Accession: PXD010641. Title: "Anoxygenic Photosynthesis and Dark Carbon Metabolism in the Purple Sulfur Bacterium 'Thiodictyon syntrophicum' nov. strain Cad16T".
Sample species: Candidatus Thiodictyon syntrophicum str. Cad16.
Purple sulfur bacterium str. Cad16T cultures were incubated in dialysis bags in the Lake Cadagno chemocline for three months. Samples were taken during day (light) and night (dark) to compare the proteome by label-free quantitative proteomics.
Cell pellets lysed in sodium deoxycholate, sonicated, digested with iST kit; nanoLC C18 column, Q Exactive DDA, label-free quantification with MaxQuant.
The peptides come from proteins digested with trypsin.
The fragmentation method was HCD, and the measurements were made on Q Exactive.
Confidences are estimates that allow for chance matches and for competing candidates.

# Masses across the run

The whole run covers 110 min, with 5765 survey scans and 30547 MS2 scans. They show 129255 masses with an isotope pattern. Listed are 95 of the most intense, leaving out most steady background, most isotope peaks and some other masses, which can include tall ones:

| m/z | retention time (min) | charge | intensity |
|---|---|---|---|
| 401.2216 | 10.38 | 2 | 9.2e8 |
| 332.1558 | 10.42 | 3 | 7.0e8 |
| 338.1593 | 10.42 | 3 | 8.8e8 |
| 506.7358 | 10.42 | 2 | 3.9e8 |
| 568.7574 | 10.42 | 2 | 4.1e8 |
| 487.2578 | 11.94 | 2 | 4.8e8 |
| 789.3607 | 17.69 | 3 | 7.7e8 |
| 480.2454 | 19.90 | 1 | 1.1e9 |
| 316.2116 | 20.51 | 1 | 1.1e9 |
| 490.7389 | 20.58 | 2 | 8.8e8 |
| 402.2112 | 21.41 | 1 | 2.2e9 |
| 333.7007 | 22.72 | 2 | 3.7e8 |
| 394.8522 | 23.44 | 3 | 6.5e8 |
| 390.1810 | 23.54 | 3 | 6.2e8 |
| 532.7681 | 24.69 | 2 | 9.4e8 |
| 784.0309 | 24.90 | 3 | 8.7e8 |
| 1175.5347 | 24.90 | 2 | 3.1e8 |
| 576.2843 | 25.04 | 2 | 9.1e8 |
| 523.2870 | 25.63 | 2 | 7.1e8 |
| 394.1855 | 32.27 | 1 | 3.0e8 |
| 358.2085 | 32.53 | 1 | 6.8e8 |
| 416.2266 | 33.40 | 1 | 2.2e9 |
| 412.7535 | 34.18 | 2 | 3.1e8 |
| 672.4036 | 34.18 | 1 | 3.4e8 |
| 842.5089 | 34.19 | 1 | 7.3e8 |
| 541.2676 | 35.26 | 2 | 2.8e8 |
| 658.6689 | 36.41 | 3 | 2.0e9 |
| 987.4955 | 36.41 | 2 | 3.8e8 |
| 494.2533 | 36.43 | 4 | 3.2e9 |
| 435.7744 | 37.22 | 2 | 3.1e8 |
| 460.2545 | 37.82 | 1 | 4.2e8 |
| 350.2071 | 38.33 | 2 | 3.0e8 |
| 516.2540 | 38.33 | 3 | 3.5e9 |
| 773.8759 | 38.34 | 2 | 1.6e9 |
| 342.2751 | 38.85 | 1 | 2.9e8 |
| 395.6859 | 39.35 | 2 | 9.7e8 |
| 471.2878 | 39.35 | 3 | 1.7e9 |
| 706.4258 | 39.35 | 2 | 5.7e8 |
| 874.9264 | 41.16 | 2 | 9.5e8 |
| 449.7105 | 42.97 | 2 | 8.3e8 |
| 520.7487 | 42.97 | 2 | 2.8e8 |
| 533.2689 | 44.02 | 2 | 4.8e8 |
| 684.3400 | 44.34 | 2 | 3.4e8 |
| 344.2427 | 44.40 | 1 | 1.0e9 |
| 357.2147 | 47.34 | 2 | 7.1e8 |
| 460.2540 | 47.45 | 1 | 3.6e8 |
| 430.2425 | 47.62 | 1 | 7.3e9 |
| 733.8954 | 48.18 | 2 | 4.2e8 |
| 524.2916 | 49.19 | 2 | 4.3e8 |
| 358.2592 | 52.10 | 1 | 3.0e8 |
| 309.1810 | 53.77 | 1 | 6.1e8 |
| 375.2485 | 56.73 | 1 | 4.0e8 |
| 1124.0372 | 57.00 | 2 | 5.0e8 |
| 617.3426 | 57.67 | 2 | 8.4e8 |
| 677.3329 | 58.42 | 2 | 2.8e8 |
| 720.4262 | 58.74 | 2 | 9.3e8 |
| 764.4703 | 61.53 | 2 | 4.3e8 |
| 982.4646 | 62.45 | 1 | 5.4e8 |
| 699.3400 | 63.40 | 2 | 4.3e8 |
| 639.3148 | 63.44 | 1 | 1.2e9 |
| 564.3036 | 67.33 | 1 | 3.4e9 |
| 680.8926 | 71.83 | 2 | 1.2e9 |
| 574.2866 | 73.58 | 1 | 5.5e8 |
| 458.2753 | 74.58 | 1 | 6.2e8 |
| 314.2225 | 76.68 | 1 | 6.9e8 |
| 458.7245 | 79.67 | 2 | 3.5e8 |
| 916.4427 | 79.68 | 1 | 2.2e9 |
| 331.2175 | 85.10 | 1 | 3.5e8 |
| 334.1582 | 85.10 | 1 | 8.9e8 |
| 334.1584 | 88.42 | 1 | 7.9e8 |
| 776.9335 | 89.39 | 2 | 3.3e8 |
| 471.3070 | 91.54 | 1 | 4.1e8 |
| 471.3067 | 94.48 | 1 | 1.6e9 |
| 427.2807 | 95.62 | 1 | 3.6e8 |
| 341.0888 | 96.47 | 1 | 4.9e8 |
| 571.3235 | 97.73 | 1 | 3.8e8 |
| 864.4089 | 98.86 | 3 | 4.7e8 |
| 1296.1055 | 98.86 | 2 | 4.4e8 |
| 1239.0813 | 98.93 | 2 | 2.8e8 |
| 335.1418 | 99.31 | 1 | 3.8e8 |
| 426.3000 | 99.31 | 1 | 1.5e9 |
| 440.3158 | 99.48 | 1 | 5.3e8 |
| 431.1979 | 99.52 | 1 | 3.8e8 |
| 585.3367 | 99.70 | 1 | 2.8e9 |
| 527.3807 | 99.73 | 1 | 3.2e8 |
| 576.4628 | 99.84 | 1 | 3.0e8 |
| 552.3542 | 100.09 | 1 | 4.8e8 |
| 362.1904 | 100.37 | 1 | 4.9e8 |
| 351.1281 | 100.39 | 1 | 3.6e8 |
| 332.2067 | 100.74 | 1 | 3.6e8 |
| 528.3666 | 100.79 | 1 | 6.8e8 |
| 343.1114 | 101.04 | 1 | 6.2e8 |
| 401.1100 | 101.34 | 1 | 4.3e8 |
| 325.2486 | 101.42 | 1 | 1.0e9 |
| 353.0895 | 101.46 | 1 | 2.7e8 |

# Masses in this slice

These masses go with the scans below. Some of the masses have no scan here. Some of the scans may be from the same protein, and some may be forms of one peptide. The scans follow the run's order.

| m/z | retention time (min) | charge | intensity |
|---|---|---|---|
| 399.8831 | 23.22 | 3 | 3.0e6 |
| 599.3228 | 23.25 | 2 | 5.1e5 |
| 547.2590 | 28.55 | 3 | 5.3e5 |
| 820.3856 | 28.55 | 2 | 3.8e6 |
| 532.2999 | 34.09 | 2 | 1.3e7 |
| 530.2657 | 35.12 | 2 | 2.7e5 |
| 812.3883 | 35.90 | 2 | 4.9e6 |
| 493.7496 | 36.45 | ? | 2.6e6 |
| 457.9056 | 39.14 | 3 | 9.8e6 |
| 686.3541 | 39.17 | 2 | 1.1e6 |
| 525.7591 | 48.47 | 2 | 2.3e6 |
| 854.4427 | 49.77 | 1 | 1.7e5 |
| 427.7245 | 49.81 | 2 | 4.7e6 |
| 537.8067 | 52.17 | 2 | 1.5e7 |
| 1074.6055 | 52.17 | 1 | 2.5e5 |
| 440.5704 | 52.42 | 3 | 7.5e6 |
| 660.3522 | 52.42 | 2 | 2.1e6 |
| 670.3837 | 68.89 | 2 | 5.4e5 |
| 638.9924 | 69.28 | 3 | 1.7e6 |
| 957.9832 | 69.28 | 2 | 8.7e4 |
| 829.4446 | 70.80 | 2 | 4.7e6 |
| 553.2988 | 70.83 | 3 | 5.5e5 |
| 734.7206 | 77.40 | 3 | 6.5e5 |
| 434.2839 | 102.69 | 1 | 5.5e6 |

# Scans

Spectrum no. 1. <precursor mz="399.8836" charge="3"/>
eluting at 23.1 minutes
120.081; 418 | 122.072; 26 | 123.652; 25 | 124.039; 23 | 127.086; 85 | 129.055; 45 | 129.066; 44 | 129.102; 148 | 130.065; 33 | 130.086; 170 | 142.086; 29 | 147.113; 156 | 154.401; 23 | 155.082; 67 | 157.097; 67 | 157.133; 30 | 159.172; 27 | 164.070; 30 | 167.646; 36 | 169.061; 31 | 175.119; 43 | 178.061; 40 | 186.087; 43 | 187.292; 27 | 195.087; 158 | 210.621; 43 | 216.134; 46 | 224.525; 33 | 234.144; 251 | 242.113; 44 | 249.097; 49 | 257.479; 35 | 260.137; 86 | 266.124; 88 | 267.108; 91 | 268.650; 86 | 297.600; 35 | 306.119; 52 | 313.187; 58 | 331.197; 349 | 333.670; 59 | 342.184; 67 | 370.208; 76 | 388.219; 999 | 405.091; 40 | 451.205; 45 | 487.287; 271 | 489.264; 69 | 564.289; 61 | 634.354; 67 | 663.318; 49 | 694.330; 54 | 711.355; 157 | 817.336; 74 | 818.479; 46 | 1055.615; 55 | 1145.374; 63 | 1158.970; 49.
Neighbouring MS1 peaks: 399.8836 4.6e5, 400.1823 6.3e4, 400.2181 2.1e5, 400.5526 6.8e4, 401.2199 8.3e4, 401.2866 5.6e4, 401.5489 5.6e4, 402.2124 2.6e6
Candidates: {"GQGHALFVGPSK": "99%"}
From: DUF2092 domain-containing protein (THSYN_31830, A0A2K8UIW4, Candidatus Thiodictyon)
Fragment ions: 120.081 = imm. F, 127.086 = int. GP-CO, 129.102 = y1-H2O+, 130.086 = y1-NH3+, 147.113 = y1+, 155.082 = int. GP, 157.097 = y3-H2O++, 169.061 = b2-NH3+, 186.087 = b2+, 195.087 = int. GH, 216.134 = y2-H2O+, 234.144 = y2+, 242.113 = int. GPS, 266.124 = int. GHA, 313.187 = y3-H2O+, 331.197 = y3+, 370.208 = y4-H2O+, 388.219 = y4+, 451.205 = b5+, 487.287 = y5+, 564.289 = b6+, 634.354 = y6+, 694.330 = b7-NH3+, 711.355 = b7+, 818.479 = y8+

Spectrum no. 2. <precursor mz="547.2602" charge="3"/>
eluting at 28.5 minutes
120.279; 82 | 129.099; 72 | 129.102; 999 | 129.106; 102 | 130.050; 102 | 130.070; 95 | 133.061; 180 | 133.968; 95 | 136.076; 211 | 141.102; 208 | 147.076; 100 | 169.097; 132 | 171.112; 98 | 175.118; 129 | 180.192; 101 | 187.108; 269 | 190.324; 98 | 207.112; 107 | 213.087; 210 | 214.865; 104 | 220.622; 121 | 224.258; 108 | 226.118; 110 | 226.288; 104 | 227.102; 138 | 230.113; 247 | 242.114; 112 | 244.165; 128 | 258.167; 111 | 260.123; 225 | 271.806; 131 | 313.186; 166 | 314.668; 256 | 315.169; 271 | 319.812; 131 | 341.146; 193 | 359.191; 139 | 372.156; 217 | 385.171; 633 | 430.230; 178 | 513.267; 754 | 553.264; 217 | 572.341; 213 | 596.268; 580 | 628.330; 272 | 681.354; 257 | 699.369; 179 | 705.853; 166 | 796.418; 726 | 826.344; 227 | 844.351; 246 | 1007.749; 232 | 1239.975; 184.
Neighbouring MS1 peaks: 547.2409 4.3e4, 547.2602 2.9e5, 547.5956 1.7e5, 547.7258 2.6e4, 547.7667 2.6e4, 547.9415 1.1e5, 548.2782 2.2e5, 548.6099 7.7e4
Candidates: {"APDSGPAM(+15.99)TPAPTGEKP": "99%"}
From: DUF2092 domain-containing protein (THSYN_31830, A0A2K8UIW4, Candidatus Thiodictyon)
Fragment ions: 141.102 = a2+, 169.097 = b2+, 187.108 = y3++, 226.118 = int. GPA, 242.114 = int. SGP, 244.165 = y2+, 314.668 = y6++, 315.169 = int. GEK, 385.171 = int. PTGE, 430.230 = y4+, 513.267 = y5-H2O+, 553.264 = int. PAPTGE, 596.268 = b7+, 628.330 = y6+, 681.354 = y7-H2O+, 699.369 = y7+, 796.418 = y8+, 826.344 = b9-H2O+, 844.351 = b9+

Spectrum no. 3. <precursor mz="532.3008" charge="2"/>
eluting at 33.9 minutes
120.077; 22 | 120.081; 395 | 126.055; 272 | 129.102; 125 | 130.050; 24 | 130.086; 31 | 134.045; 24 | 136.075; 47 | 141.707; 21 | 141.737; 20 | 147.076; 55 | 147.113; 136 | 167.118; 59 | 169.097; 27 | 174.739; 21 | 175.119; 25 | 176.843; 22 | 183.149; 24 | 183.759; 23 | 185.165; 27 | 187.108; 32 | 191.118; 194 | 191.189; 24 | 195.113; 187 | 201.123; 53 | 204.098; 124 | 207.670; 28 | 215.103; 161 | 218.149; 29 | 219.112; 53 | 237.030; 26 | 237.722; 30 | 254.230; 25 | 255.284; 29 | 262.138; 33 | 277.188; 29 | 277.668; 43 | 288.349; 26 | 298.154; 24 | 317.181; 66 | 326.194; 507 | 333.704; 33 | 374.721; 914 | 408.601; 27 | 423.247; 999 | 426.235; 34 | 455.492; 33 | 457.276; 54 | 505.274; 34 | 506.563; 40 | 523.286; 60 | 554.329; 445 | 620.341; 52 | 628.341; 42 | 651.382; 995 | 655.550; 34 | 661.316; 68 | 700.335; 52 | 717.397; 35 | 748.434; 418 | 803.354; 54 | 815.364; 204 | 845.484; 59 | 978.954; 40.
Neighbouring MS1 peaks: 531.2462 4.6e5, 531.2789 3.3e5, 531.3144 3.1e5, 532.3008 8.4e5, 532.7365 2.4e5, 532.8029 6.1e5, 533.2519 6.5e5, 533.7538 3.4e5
Candidates: {"FAPPPPPAAAK": "99%"}
From: DUF2092 domain-containing protein (THSYN_31830, A0A2K8UIW4, Candidatus Thiodictyon)
Fragment ions: 120.081 = imm. F, 129.102 = y1-H2O+, 130.086 = y1-NH3+, 147.113 = y1+, 167.118 = int. PP-CO, 169.097 = int. AP, 191.118 = a2+, 195.113 = int. PP, 201.123 = y2-NH3+, 218.149 = y2+, 219.112 = b2+, 277.668 = y6++, 298.154 = b3-H2O+, 326.194 = y7++, 374.721 = y8++, 423.247 = y9++, 457.276 = y5+, 505.274 = int. PPPAAA, 554.329 = y6+, 651.382 = y7+, 748.434 = y8+, 845.484 = y9+

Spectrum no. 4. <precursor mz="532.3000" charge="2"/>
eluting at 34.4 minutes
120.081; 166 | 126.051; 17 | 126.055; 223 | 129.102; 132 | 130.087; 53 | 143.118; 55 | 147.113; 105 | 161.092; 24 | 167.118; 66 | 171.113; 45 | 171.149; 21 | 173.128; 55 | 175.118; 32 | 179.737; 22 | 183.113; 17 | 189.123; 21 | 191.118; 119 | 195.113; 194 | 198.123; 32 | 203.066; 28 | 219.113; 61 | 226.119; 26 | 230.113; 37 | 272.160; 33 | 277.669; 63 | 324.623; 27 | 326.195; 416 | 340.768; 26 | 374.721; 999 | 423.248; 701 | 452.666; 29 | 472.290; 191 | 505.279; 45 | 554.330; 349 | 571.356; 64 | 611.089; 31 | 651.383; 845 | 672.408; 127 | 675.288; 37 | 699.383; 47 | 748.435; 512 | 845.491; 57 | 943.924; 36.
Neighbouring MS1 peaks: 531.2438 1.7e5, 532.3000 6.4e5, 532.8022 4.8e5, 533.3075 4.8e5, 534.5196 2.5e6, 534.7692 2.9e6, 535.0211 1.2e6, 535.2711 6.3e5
The same precursor as scan 3. Recurring here: scan 3's y6+, y6++, y7+, y7++, y8+, y8++, y9+ and y9++.
Candidates: {"FAPPPPPAAAK": "99%"}
From: DUF2092 domain-containing protein (THSYN_31830, A0A2K8UIW4, Candidatus Thiodictyon)
Fragment ions: 120.081 = imm. F, 129.102 = y1-H2O+, 130.087 = y1-NH3+, 147.113 = y1+, 167.118 = int. PP-CO, 191.118 = a2+, 195.113 = int. PP, 219.113 = b2+, 272.160 = y3-NH3+, 277.669 = y6++, 326.195 = y7++, 374.721 = y8++, 423.248 = y9++, 505.279 = int. PPPAAA, 554.330 = y6+, 651.383 = y7+, 748.435 = y8+, 845.491 = y9+

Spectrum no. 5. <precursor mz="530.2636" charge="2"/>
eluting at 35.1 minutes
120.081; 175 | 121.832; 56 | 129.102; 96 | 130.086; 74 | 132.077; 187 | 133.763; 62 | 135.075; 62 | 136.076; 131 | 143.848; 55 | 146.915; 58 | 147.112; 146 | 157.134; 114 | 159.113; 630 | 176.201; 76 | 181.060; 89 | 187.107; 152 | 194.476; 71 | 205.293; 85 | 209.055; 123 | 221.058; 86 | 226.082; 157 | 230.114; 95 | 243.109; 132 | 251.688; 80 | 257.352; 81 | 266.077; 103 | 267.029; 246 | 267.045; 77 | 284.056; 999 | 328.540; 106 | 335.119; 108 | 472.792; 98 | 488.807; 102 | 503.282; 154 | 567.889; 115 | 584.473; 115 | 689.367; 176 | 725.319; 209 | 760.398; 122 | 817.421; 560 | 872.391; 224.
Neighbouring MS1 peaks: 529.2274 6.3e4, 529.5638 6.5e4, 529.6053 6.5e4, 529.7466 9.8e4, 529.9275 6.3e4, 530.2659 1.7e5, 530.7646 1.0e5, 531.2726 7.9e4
Candidates: {"NQGAWDQLK": "99%"}
From: 2-oxoglutarate dehydrogenase E1 component (THSYN_28440, A0A2K8UG22, Candidatus Thiodictyon)
Fragment ions: 129.102 = y1-H2O+, 130.086 = y1-NH3+, 147.112 = y1+, 226.082 = b2-NH3+, 243.109 = b2+, 503.282 = y4+, 689.367 = y5+, 760.398 = y6+, 817.421 = y7+

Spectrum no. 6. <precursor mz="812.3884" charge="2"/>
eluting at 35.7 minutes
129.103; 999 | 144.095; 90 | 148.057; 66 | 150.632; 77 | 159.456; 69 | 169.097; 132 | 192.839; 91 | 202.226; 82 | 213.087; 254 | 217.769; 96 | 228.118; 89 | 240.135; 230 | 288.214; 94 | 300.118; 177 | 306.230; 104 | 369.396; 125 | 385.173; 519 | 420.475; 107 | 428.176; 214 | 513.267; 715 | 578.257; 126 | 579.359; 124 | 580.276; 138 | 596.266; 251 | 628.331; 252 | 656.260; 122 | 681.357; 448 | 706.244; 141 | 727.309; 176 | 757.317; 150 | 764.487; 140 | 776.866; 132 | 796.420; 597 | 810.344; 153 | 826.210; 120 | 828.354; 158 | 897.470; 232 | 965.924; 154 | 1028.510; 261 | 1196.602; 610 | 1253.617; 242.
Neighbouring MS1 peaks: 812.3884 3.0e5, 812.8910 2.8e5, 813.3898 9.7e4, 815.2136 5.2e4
Compared with scan 2, this peptide measures about 16.00 Da lighter. Recurring here: that scan's b2+, b7+, y6+ and y8+. Shifted by that mass: scan 2's b9+ to 828.354.
Candidates: {"APDSGPAMTPAPTGEKP": "99%"}
From: DUF2092 domain-containing protein (THSYN_31830, A0A2K8UIW4, Candidatus Thiodictyon)
Fragment ions: 169.097 = b2+, 213.087 = int. PD, 300.118 = int. PDS, 385.173 = int. PTGE, 428.176 = b5+, 513.267 = y5-H2O+, 578.257 = b7-H2O+, 596.266 = b7+, 628.331 = y6+, 681.357 = y7-H2O+, 727.309 = b8+, 776.866 = y16++, 796.420 = y8+, 810.344 = b9-H2O+, 828.354 = b9+, 897.470 = y9+, 1028.510 = y10+, 1196.602 = y12+, 1253.617 = y13+

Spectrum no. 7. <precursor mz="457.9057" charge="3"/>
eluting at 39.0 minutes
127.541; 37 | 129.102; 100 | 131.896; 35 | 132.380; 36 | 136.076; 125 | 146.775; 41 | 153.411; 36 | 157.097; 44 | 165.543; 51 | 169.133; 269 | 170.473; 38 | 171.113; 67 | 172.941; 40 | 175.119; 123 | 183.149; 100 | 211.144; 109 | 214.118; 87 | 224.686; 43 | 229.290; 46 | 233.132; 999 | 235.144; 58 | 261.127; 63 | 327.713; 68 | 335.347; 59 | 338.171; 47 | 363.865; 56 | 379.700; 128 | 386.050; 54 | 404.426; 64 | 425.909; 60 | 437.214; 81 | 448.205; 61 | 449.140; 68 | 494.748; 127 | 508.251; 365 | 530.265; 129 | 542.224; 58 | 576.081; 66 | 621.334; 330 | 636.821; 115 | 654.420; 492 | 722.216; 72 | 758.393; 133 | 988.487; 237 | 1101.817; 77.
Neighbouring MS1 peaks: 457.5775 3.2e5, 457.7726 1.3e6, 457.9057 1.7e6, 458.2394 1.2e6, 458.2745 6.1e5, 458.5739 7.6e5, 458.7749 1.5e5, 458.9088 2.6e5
Candidates: {"VGGVATEHLAFDR": "99%"}
From: DUF2092 domain-containing protein (THSYN_31830, A0A2K8UIW4, Candidatus Thiodictyon)
Fragment ions: 129.102 = a2+, 157.097 = b2+, 175.119 = y1+, 214.118 = b3+, 379.700 = y6++, 437.214 = y3+, 494.748 = y8++, 508.251 = y4+, 530.265 = y9++, 621.334 = y5+, 636.821 = y12++, 758.393 = y6+, 988.487 = y8+

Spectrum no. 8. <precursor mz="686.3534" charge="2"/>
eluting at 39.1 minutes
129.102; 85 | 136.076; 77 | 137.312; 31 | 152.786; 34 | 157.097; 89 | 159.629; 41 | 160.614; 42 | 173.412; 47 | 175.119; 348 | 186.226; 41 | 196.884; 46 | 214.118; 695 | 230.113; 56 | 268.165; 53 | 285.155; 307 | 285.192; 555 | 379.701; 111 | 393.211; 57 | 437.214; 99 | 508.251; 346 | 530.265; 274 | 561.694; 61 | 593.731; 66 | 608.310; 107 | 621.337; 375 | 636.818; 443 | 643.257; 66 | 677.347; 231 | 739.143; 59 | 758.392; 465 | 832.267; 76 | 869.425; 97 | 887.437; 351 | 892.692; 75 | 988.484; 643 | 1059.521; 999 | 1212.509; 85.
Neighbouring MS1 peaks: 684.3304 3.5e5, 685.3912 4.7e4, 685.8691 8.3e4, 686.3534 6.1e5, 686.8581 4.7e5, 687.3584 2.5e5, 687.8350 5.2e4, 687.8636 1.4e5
The same neutral mass as scan 7, in a different charge state and at about the same time. The peaks in common include that scan's y3+, y4+, y5+, y6+, y6++, y8+, y9++ and y12++.
Candidates: {"VGGVATEHLAFDR": "99%"}
From: DUF2092 domain-containing protein (THSYN_31830, A0A2K8UIW4, Candidatus Thiodictyon)
Fragment ions: 129.102 = a2+, 157.097 = b2+, 175.119 = y1+, 214.118 = b3+, 285.155 = int. GGVA, 379.701 = y6++, 437.214 = y3+, 508.251 = y4+, 530.265 = y9++, 608.310 = y11++, 621.337 = y5+, 636.818 = y12++, 677.347 = parent-H2O++, 758.392 = y6+, 869.425 = y7-H2O+, 887.437 = y7+, 988.484 = y8+, 1059.521 = y9+

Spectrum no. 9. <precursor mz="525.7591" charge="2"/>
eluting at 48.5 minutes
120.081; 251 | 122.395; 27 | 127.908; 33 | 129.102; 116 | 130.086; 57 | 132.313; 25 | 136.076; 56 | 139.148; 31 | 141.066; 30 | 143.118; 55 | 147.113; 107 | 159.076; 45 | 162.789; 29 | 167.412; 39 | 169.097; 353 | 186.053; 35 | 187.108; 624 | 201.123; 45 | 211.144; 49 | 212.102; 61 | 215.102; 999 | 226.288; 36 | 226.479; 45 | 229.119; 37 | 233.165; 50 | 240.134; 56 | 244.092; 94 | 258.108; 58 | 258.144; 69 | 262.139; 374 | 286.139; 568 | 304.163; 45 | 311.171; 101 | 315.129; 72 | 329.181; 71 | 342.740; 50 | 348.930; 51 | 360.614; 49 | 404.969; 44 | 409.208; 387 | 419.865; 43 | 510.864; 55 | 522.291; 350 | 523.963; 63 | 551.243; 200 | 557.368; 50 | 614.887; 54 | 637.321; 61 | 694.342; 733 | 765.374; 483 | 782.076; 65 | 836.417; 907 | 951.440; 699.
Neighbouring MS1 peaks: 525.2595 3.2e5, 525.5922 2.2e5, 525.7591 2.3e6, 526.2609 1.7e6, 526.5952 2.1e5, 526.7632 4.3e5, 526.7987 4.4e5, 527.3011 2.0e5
Candidates: {"VDAAGDLFDK": "99%"}
From: DUF2092 domain-containing protein (THSYN_31830, A0A2K8UIW4, Candidatus Thiodictyon)
Fragment ions: 120.081 = imm. F, 129.102 = y1-H2O+, 130.086 = y1-NH3+, 147.113 = y1+, 187.108 = a2+, 201.123 = int. DL-CO, 215.102 = b2+, 229.119 = int. DL, 244.092 = int. AGD, 258.108 = int. DAA, 258.144 = a3+, 262.139 = y2+, 286.139 = b3+, 315.129 = int. DAAG, 409.208 = y3+, 522.291 = y4+, 637.321 = y5+, 694.342 = y6+, 765.374 = y7+, 836.417 = y8+, 951.440 = y9+

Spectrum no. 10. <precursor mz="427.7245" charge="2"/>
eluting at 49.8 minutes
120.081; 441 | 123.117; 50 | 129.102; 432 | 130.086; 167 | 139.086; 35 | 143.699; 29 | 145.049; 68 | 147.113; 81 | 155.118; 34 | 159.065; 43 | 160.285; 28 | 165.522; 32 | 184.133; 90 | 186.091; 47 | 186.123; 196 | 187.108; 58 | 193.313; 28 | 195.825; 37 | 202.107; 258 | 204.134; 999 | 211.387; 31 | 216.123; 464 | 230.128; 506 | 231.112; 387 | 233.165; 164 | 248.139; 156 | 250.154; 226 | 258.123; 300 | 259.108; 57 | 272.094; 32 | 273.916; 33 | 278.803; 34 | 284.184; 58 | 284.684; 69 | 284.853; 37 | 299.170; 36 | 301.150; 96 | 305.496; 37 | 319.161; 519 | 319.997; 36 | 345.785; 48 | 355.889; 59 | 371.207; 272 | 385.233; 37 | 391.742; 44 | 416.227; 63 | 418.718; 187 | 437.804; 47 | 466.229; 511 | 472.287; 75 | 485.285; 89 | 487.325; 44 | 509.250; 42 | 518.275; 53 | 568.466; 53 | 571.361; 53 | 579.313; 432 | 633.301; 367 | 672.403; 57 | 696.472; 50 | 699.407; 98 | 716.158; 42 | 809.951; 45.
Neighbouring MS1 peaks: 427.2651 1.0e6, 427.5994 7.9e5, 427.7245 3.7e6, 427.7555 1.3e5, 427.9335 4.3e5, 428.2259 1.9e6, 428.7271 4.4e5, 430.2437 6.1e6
Candidates: {"QFLFDGK": "99%"}
From: DUF2092 domain-containing protein (THSYN_31830, A0A2K8UIW4, Candidatus Thiodictyon)
Fragment ions: 120.081 = imm. F, 129.102 = y1-H2O+, 130.086 = y1-NH3+, 147.113 = y1+, 186.123 = y2-H2O+, 187.108 = y2-NH3+, 204.134 = y2+, 248.139 = a2+, 258.123 = b2-H2O+, 259.108 = b2-NH3+, 301.150 = y3-H2O+, 319.161 = y3+, 371.207 = b3-H2O+, 418.718 = parent-H2O++, 466.229 = y4+, 518.275 = b4-H2O+, 579.313 = y5+, 633.301 = b5-H2O+

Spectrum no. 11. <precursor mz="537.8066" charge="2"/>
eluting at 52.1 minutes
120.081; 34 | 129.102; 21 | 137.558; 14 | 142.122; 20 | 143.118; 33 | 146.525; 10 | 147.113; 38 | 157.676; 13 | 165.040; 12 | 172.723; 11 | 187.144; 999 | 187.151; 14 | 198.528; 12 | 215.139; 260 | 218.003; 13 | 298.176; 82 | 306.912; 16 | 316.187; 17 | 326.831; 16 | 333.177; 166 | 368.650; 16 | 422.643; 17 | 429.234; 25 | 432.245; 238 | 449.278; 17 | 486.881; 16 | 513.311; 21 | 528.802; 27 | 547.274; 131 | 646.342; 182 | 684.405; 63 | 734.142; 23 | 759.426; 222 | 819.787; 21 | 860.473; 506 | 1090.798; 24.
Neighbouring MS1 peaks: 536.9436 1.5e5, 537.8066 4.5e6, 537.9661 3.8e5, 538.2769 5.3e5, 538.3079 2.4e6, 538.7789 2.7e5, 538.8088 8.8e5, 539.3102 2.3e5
Candidates: {"TLTLVDVGEK": "99%"}
From: DUF2092 domain-containing protein (THSYN_31830, A0A2K8UIW4, Candidatus Thiodictyon)
Fragment ions: 129.102 = y1-H2O+, 147.113 = y1+, 187.144 = a2+, 215.139 = b2+, 298.176 = b3-H2O+, 316.187 = b3+, 333.177 = y3+, 429.234 = int. TLVD, 432.245 = y4+, 528.802 = parent-H2O++, 547.274 = y5+, 646.342 = y6+, 759.426 = y7+, 860.473 = y8+

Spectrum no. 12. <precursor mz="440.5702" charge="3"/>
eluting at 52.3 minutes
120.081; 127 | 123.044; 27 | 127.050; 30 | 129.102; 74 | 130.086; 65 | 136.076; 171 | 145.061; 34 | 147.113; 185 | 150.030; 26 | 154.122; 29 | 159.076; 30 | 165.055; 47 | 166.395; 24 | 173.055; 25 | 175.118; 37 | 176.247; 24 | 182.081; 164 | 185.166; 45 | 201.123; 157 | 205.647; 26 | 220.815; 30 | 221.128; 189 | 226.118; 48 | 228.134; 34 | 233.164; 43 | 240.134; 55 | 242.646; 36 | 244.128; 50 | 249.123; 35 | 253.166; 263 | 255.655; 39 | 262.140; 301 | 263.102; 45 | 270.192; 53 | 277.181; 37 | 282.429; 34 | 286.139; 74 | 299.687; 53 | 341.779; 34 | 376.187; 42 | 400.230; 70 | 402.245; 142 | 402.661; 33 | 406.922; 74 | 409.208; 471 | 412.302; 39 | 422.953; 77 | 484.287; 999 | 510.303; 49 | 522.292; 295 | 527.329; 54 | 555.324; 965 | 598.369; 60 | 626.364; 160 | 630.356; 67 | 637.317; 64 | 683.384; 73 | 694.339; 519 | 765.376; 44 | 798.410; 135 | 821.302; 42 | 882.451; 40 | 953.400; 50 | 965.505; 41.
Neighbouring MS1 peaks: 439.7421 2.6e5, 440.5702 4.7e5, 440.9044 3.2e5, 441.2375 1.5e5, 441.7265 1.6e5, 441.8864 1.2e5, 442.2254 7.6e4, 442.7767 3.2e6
Compared with scan 9, this peptide measures about 269.19 Da heavier. Shared peaks include that scan's y1+, y2+, y3+, y4+, y5+, y6+ and y7+. Shifted by that mass: scan 9's b2+ to 484.287 (b4+ here), b3+ to 555.324 (b5+ here).
Candidates: {"LRVDAAGDLFDK": "99%"}
From: DUF2092 domain-containing protein (THSYN_31830, A0A2K8UIW4, Candidatus Thiodictyon)
Fragment ions: 120.081 = imm. F, 129.102 = y1-H2O+, 130.086 = y1-NH3+, 145.061 = int. GD-CO, 147.113 = y1+, 173.055 = int. GD, 242.646 = b4++, 244.128 = y2-H2O+, 253.166 = b2-NH3+, 262.140 = y2+, 263.102 = int. FD, 270.192 = b2+, 286.139 = int. VDA, 376.187 = int. DLF, 409.208 = y3+, 484.287 = b4+, 522.292 = y4+, 527.329 = a5+, 555.324 = b5+, 598.369 = a6+, 626.364 = b6+, 637.317 = y5+, 683.384 = b7+, 694.339 = y6+, 765.376 = y7+, 798.410 = b8+

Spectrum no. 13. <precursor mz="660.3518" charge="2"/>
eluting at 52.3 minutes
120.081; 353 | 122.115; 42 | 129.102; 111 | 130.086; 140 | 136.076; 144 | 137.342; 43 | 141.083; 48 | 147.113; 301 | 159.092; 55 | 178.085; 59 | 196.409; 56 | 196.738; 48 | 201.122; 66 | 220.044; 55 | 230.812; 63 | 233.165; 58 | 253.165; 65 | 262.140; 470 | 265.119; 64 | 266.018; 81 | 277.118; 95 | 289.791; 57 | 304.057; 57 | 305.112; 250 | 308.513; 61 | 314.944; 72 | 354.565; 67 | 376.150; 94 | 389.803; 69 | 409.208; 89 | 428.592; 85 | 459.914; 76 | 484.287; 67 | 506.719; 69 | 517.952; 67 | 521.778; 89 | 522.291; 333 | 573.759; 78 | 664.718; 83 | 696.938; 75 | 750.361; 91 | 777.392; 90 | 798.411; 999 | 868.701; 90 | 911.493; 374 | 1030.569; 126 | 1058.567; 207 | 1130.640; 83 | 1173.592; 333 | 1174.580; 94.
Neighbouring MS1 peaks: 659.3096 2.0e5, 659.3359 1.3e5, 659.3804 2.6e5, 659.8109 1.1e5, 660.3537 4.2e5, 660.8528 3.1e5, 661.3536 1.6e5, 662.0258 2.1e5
The same neutral mass as scan 12, in a different charge state and at about the same time. The peaks in common include that scan's b4+, b8+, y1+, y2+, y3+ and y4+.
Candidates: {"LRVDAAGDLFDK": "90%"}
From: DUF2092 domain-containing protein (THSYN_31830, A0A2K8UIW4, Candidatus Thiodictyon)
Fragment ions: 120.081 = imm. F, 129.102 = y1-H2O+, 130.086 = y1-NH3+, 147.113 = y1+, 253.165 = b2-NH3+, 262.140 = y2+, 409.208 = y3+, 484.287 = b4+, 522.291 = y4+, 798.411 = b8+, 911.493 = b9+, 1030.569 = a10+, 1058.567 = b10+, 1173.592 = b11+

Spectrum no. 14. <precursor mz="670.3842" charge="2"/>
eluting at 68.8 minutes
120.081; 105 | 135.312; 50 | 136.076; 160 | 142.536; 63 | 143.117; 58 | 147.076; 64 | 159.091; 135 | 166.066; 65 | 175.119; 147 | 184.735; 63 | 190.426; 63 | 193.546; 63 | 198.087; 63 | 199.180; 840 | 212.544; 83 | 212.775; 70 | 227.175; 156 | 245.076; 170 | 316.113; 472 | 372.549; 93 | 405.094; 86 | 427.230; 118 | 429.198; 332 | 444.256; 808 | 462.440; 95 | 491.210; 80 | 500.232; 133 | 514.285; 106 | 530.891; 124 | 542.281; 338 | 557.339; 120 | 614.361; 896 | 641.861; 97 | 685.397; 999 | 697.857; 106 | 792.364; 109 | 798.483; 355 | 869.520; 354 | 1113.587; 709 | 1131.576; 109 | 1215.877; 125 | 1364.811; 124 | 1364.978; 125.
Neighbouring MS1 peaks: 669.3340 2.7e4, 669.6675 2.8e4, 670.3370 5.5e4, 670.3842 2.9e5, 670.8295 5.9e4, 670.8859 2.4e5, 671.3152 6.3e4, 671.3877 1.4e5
Candidates: {"LIDEALAGLPTRA": "99%"}
From: 2-oxoglutarate dehydrogenase E1 component (THSYN_28440, A0A2K8UG22, Candidatus Thiodictyon)
Fragment ions: 199.180 = a2+, 227.175 = b2+, 245.076 = int. DE, 316.113 = int. DEA, 427.230 = y4-NH3+, 429.198 = int. IDEA, 444.256 = y4+, 514.285 = a5+, 542.281 = b5+, 557.339 = y5+, 614.361 = y6+, 685.397 = y7+, 798.483 = y8+, 869.520 = y9+, 1113.587 = y11+

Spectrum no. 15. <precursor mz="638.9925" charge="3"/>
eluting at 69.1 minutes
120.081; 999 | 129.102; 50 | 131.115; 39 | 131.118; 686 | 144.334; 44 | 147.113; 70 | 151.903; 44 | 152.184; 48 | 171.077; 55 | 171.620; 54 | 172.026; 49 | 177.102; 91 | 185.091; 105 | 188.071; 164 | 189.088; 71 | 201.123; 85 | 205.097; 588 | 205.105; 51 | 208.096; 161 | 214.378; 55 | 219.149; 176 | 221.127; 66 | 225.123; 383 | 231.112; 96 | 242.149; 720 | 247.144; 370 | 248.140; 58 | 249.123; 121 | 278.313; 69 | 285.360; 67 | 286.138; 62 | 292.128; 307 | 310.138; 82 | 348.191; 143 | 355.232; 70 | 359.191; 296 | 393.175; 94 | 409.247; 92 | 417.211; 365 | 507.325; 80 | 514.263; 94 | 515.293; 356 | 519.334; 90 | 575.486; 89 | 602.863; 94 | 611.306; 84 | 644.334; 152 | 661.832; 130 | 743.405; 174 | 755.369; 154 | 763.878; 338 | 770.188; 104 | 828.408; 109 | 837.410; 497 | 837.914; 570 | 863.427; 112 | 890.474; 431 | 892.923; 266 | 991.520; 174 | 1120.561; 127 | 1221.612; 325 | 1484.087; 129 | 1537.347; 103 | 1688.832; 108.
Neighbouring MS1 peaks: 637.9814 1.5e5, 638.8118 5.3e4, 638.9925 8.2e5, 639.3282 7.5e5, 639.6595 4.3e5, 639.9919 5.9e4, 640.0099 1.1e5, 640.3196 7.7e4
Candidates: {"LQFGFTTETFVERPDK": "99%"}
From: DUF2092 domain-containing protein (THSYN_31830, A0A2K8UIW4, Candidatus Thiodictyon)
Fragment ions: 120.081 = imm. F, 129.102 = y1-H2O+, 147.113 = y1+, 177.102 = int. FG-CO, 205.097 = int. FG, 219.149 = int. FV-CO, 221.127 = int. FT-CO, 225.123 = b2-NH3+, 231.112 = int. FT-H2O, 242.149 = b2+, 247.144 = int. FV, 249.123 = int. FT, 348.191 = int. TFV, 359.191 = y3+, 515.293 = y4+, 611.306 = y10++, 644.334 = y5+, 661.832 = y11++, 743.405 = y6+, 755.369 = y13-NH3++, 763.878 = y13++, 828.408 = y14-H2O++, 837.410 = y14++, 837.914 = y14++ isotope, 890.474 = y7+, 892.923 = y15-NH3++, 991.520 = y8+, 1120.561 = y9+, 1221.612 = y10+

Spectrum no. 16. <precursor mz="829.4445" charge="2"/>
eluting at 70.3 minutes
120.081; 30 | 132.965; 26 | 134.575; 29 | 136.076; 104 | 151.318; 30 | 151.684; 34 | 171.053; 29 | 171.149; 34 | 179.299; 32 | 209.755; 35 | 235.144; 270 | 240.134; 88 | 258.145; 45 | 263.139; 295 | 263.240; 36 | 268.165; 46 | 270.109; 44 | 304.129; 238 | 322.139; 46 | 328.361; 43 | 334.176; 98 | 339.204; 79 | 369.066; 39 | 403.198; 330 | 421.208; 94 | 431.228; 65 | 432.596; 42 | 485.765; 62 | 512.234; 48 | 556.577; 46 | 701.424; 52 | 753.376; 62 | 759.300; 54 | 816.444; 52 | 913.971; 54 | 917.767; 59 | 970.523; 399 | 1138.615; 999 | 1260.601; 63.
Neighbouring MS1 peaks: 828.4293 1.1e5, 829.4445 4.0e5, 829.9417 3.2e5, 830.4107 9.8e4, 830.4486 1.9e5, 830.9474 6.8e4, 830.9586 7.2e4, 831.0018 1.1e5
Candidates: {"VYASVPAPGDIEGALAK": "90%"}
From: DUF2092 domain-containing protein (THSYN_31830, A0A2K8UIW4, Candidatus Thiodictyon)
Fragment ions: 136.076 = imm. Y, 235.144 = a2+, 240.134 = int. ASV-H2O, 258.145 = int. ASV, 263.139 = b2+, 268.165 = int. VPA, 270.109 = int. PGD, 304.129 = int. YAS-H2O, 322.139 = int. YAS, 334.176 = b3+, 403.198 = b4-H2O+, 421.208 = b4+, 485.765 = y10++, 512.234 = int. PGDIE, 701.424 = y7+, 816.444 = y8+, 970.523 = y10+, 1138.615 = y12+

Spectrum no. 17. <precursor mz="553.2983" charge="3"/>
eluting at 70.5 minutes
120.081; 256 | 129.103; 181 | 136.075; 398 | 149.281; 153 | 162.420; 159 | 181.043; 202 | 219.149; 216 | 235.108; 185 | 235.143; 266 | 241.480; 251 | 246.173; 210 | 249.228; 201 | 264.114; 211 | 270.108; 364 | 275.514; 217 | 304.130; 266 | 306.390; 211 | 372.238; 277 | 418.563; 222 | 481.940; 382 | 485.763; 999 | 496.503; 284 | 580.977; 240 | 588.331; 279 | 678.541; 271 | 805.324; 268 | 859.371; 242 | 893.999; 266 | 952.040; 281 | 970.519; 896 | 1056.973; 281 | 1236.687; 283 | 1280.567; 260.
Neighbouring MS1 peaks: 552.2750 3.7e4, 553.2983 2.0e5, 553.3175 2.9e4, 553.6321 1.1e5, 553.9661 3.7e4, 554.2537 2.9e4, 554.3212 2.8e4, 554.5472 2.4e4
Candidates: {"VYASVPAPGDIEGALAK": "60%"}
From: DUF2092 domain-containing protein (THSYN_31830, A0A2K8UIW4, Candidatus Thiodictyon), if the peptide is right
Fragment ions: 129.103 = y1-H2O+, 136.075 = imm. Y, 235.143 = a2+, 270.108 = int. PGD, 485.763 = y10++, 588.331 = y6+, 970.519 = y10+

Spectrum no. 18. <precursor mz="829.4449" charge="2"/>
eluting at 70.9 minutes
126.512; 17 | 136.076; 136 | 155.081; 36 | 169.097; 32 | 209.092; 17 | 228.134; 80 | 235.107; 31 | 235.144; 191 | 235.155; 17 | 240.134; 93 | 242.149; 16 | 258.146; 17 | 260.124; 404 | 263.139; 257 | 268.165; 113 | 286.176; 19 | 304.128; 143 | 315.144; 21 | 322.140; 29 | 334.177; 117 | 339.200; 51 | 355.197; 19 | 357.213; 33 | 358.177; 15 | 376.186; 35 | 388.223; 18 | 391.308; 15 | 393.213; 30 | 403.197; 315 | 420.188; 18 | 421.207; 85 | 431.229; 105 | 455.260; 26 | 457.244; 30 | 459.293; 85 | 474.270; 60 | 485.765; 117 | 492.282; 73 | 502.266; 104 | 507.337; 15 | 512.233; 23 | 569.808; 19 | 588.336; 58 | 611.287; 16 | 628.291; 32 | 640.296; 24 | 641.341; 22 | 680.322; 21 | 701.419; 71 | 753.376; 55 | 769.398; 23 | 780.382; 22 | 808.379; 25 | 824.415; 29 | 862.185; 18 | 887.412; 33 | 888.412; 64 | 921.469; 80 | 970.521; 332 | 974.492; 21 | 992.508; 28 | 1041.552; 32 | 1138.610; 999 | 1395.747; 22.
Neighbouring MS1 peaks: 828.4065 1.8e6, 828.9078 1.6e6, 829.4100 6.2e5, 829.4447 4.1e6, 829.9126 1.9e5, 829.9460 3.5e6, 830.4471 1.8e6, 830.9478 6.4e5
The same precursor as scan 16. The peaks in common include that scan's b2+, b3+, b4+, y7+, y10+, y10++ and y12+.
Candidates: {"VYASVPAPGDIEGALAK": "99%"}
From: DUF2092 domain-containing protein (THSYN_31830, A0A2K8UIW4, Candidatus Thiodictyon)
Fragment ions: 136.076 = imm. Y, 155.081 = int. PG, 169.097 = int. PA, 235.107 = int. YA, 235.144 = a2+, 240.134 = int. ASV-H2O, 242.149 = int. GAL, 258.146 = int. ASV, 263.139 = b2+, 268.165 = int. VPA, 304.128 = int. YAS-H2O, 322.140 = int. YAS, 334.177 = b3+, 355.197 = int. ASVP, 393.213 = a4+, 403.197 = b4-H2O+, 421.207 = b4+, 459.293 = y5+, 485.765 = y10++, 502.266 = b5-H2O+, 512.233 = int. PGDIE, 569.808 = y12++, 588.336 = y6+, 701.419 = y7+, 970.521 = y10+, 1041.552 = y11+, 1138.610 = y12+, 1395.747 = y15+

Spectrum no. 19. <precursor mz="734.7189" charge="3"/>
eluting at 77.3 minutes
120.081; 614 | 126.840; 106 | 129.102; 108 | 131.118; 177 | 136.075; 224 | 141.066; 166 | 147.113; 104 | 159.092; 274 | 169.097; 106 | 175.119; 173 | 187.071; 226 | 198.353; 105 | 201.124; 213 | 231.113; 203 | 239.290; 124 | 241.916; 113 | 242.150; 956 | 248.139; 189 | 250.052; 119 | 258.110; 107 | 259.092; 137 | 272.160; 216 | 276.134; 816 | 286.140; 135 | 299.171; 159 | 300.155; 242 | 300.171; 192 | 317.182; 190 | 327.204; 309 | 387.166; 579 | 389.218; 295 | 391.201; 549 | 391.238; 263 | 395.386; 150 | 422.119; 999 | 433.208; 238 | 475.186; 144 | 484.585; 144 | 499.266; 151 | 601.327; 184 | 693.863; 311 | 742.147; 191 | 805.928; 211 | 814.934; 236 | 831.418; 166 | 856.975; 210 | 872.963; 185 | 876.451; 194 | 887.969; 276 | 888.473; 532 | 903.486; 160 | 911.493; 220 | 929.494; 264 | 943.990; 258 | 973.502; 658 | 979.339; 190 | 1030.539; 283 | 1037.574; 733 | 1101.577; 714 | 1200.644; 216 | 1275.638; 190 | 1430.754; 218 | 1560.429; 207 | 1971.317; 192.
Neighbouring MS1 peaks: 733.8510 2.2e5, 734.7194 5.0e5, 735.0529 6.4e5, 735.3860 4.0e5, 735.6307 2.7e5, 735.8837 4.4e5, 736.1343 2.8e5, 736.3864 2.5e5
Candidates: {"ADIQFQLWVATGDRPLPM(+15.99)K": "99%"}
From: DUF2092 domain-containing protein (THSYN_31830, A0A2K8UIW4, Candidatus Thiodictyon)
Fragment ions: 120.081 = imm. F, 129.102 = y1-H2O+, 147.113 = y1+, 159.092 = imm. W, 187.071 = b2+, 272.160 = a3+, 300.155 = b3+, 327.204 = y3-CH4SO+, 389.218 = int. IQF, 391.201 = y3+, 693.863 = y12++, 805.928 = y14-NH3++, 887.969 = y15++, 888.473 = y15++ isotope, 929.494 = y8+, 1030.539 = y9+, 1037.574 = y10-CH4SO+, 1101.577 = b9+, 1200.644 = y11+

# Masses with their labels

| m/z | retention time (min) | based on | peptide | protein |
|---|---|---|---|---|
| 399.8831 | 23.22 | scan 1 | GQGHALFVGPSK | DUF2092 domain-containing protein (A0A2K8UIW4) |
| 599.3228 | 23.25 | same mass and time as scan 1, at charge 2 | GQGHALFVGPSK | DUF2092 domain-containing protein (A0A2K8UIW4) |
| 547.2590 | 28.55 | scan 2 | APDSGPAM(+15.99)TPAPTGEKP | DUF2092 domain-containing protein (A0A2K8UIW4) |
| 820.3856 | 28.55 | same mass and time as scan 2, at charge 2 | APDSGPAM(+15.99)TPAPTGEKP | DUF2092 domain-containing protein (A0A2K8UIW4) |
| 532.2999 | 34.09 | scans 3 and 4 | FAPPPPPAAAK | DUF2092 domain-containing protein (A0A2K8UIW4) |
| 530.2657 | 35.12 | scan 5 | NQGAWDQLK | 2-oxoglutarate dehydrogenase E1 component (A0A2K8UG22) |
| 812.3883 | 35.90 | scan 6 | APDSGPAMTPAPTGEKP | DUF2092 domain-containing protein (A0A2K8UIW4) |
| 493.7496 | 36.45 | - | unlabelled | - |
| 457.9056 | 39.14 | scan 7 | VGGVATEHLAFDR | DUF2092 domain-containing protein (A0A2K8UIW4) |
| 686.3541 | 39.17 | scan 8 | VGGVATEHLAFDR | DUF2092 domain-containing protein (A0A2K8UIW4) |
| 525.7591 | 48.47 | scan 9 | VDAAGDLFDK | DUF2092 domain-containing protein (A0A2K8UIW4) |
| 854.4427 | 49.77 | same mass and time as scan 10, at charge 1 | QFLFDGK | DUF2092 domain-containing protein (A0A2K8UIW4) |
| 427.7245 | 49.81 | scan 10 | QFLFDGK | DUF2092 domain-containing protein (A0A2K8UIW4) |
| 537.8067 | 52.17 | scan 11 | TLTLVDVGEK | DUF2092 domain-containing protein (A0A2K8UIW4) |
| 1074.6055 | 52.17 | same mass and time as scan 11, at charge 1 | TLTLVDVGEK | DUF2092 domain-containing protein (A0A2K8UIW4) |
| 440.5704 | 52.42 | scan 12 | LRVDAAGDLFDK | DUF2092 domain-containing protein (A0A2K8UIW4) |
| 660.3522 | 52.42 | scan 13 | LRVDAAGDLFDK | DUF2092 domain-containing protein (A0A2K8UIW4) |
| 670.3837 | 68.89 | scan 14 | LIDEALAGLPTRA | 2-oxoglutarate dehydrogenase E1 component (A0A2K8UG22) |
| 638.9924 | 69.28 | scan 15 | LQFGFTTETFVERPDK | DUF2092 domain-containing protein (A0A2K8UIW4) |
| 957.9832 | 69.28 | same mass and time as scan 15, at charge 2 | LQFGFTTETFVERPDK | DUF2092 domain-containing protein (A0A2K8UIW4) |
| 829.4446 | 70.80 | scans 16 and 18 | VYASVPAPGDIEGALAK | DUF2092 domain-containing protein (A0A2K8UIW4) |
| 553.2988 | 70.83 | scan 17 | VYASVPAPGDIEGALAK (uncertain) | DUF2092 domain-containing protein (A0A2K8UIW4), if the peptide is right |
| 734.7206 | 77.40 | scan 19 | ADIQFQLWVATGDRPLPM(+15.99)K | DUF2092 domain-containing protein (A0A2K8UIW4) |
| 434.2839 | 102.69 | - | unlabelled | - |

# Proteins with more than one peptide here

- Scans 1, 2, 3, 4, 6, 7, 8, 9, 10, 11, 12, 13, 15, 16, 18 and 19: 11 peptides of DUF2092 domain-containing protein (THSYN_31830, A0A2K8UIW4, Candidatus Thiodictyon). These scans cover residues 70-131, 157-200 and 245-272 of its 272 residues. Scan 17 may belong here too.
- Scans 5 and 14: 2 peptides of 2-oxoglutarate dehydrogenase E1 component (THSYN_28440, A0A2K8UG22, Candidatus Thiodictyon). These scans cover residues 907-915 and 954-966 of its 966 residues.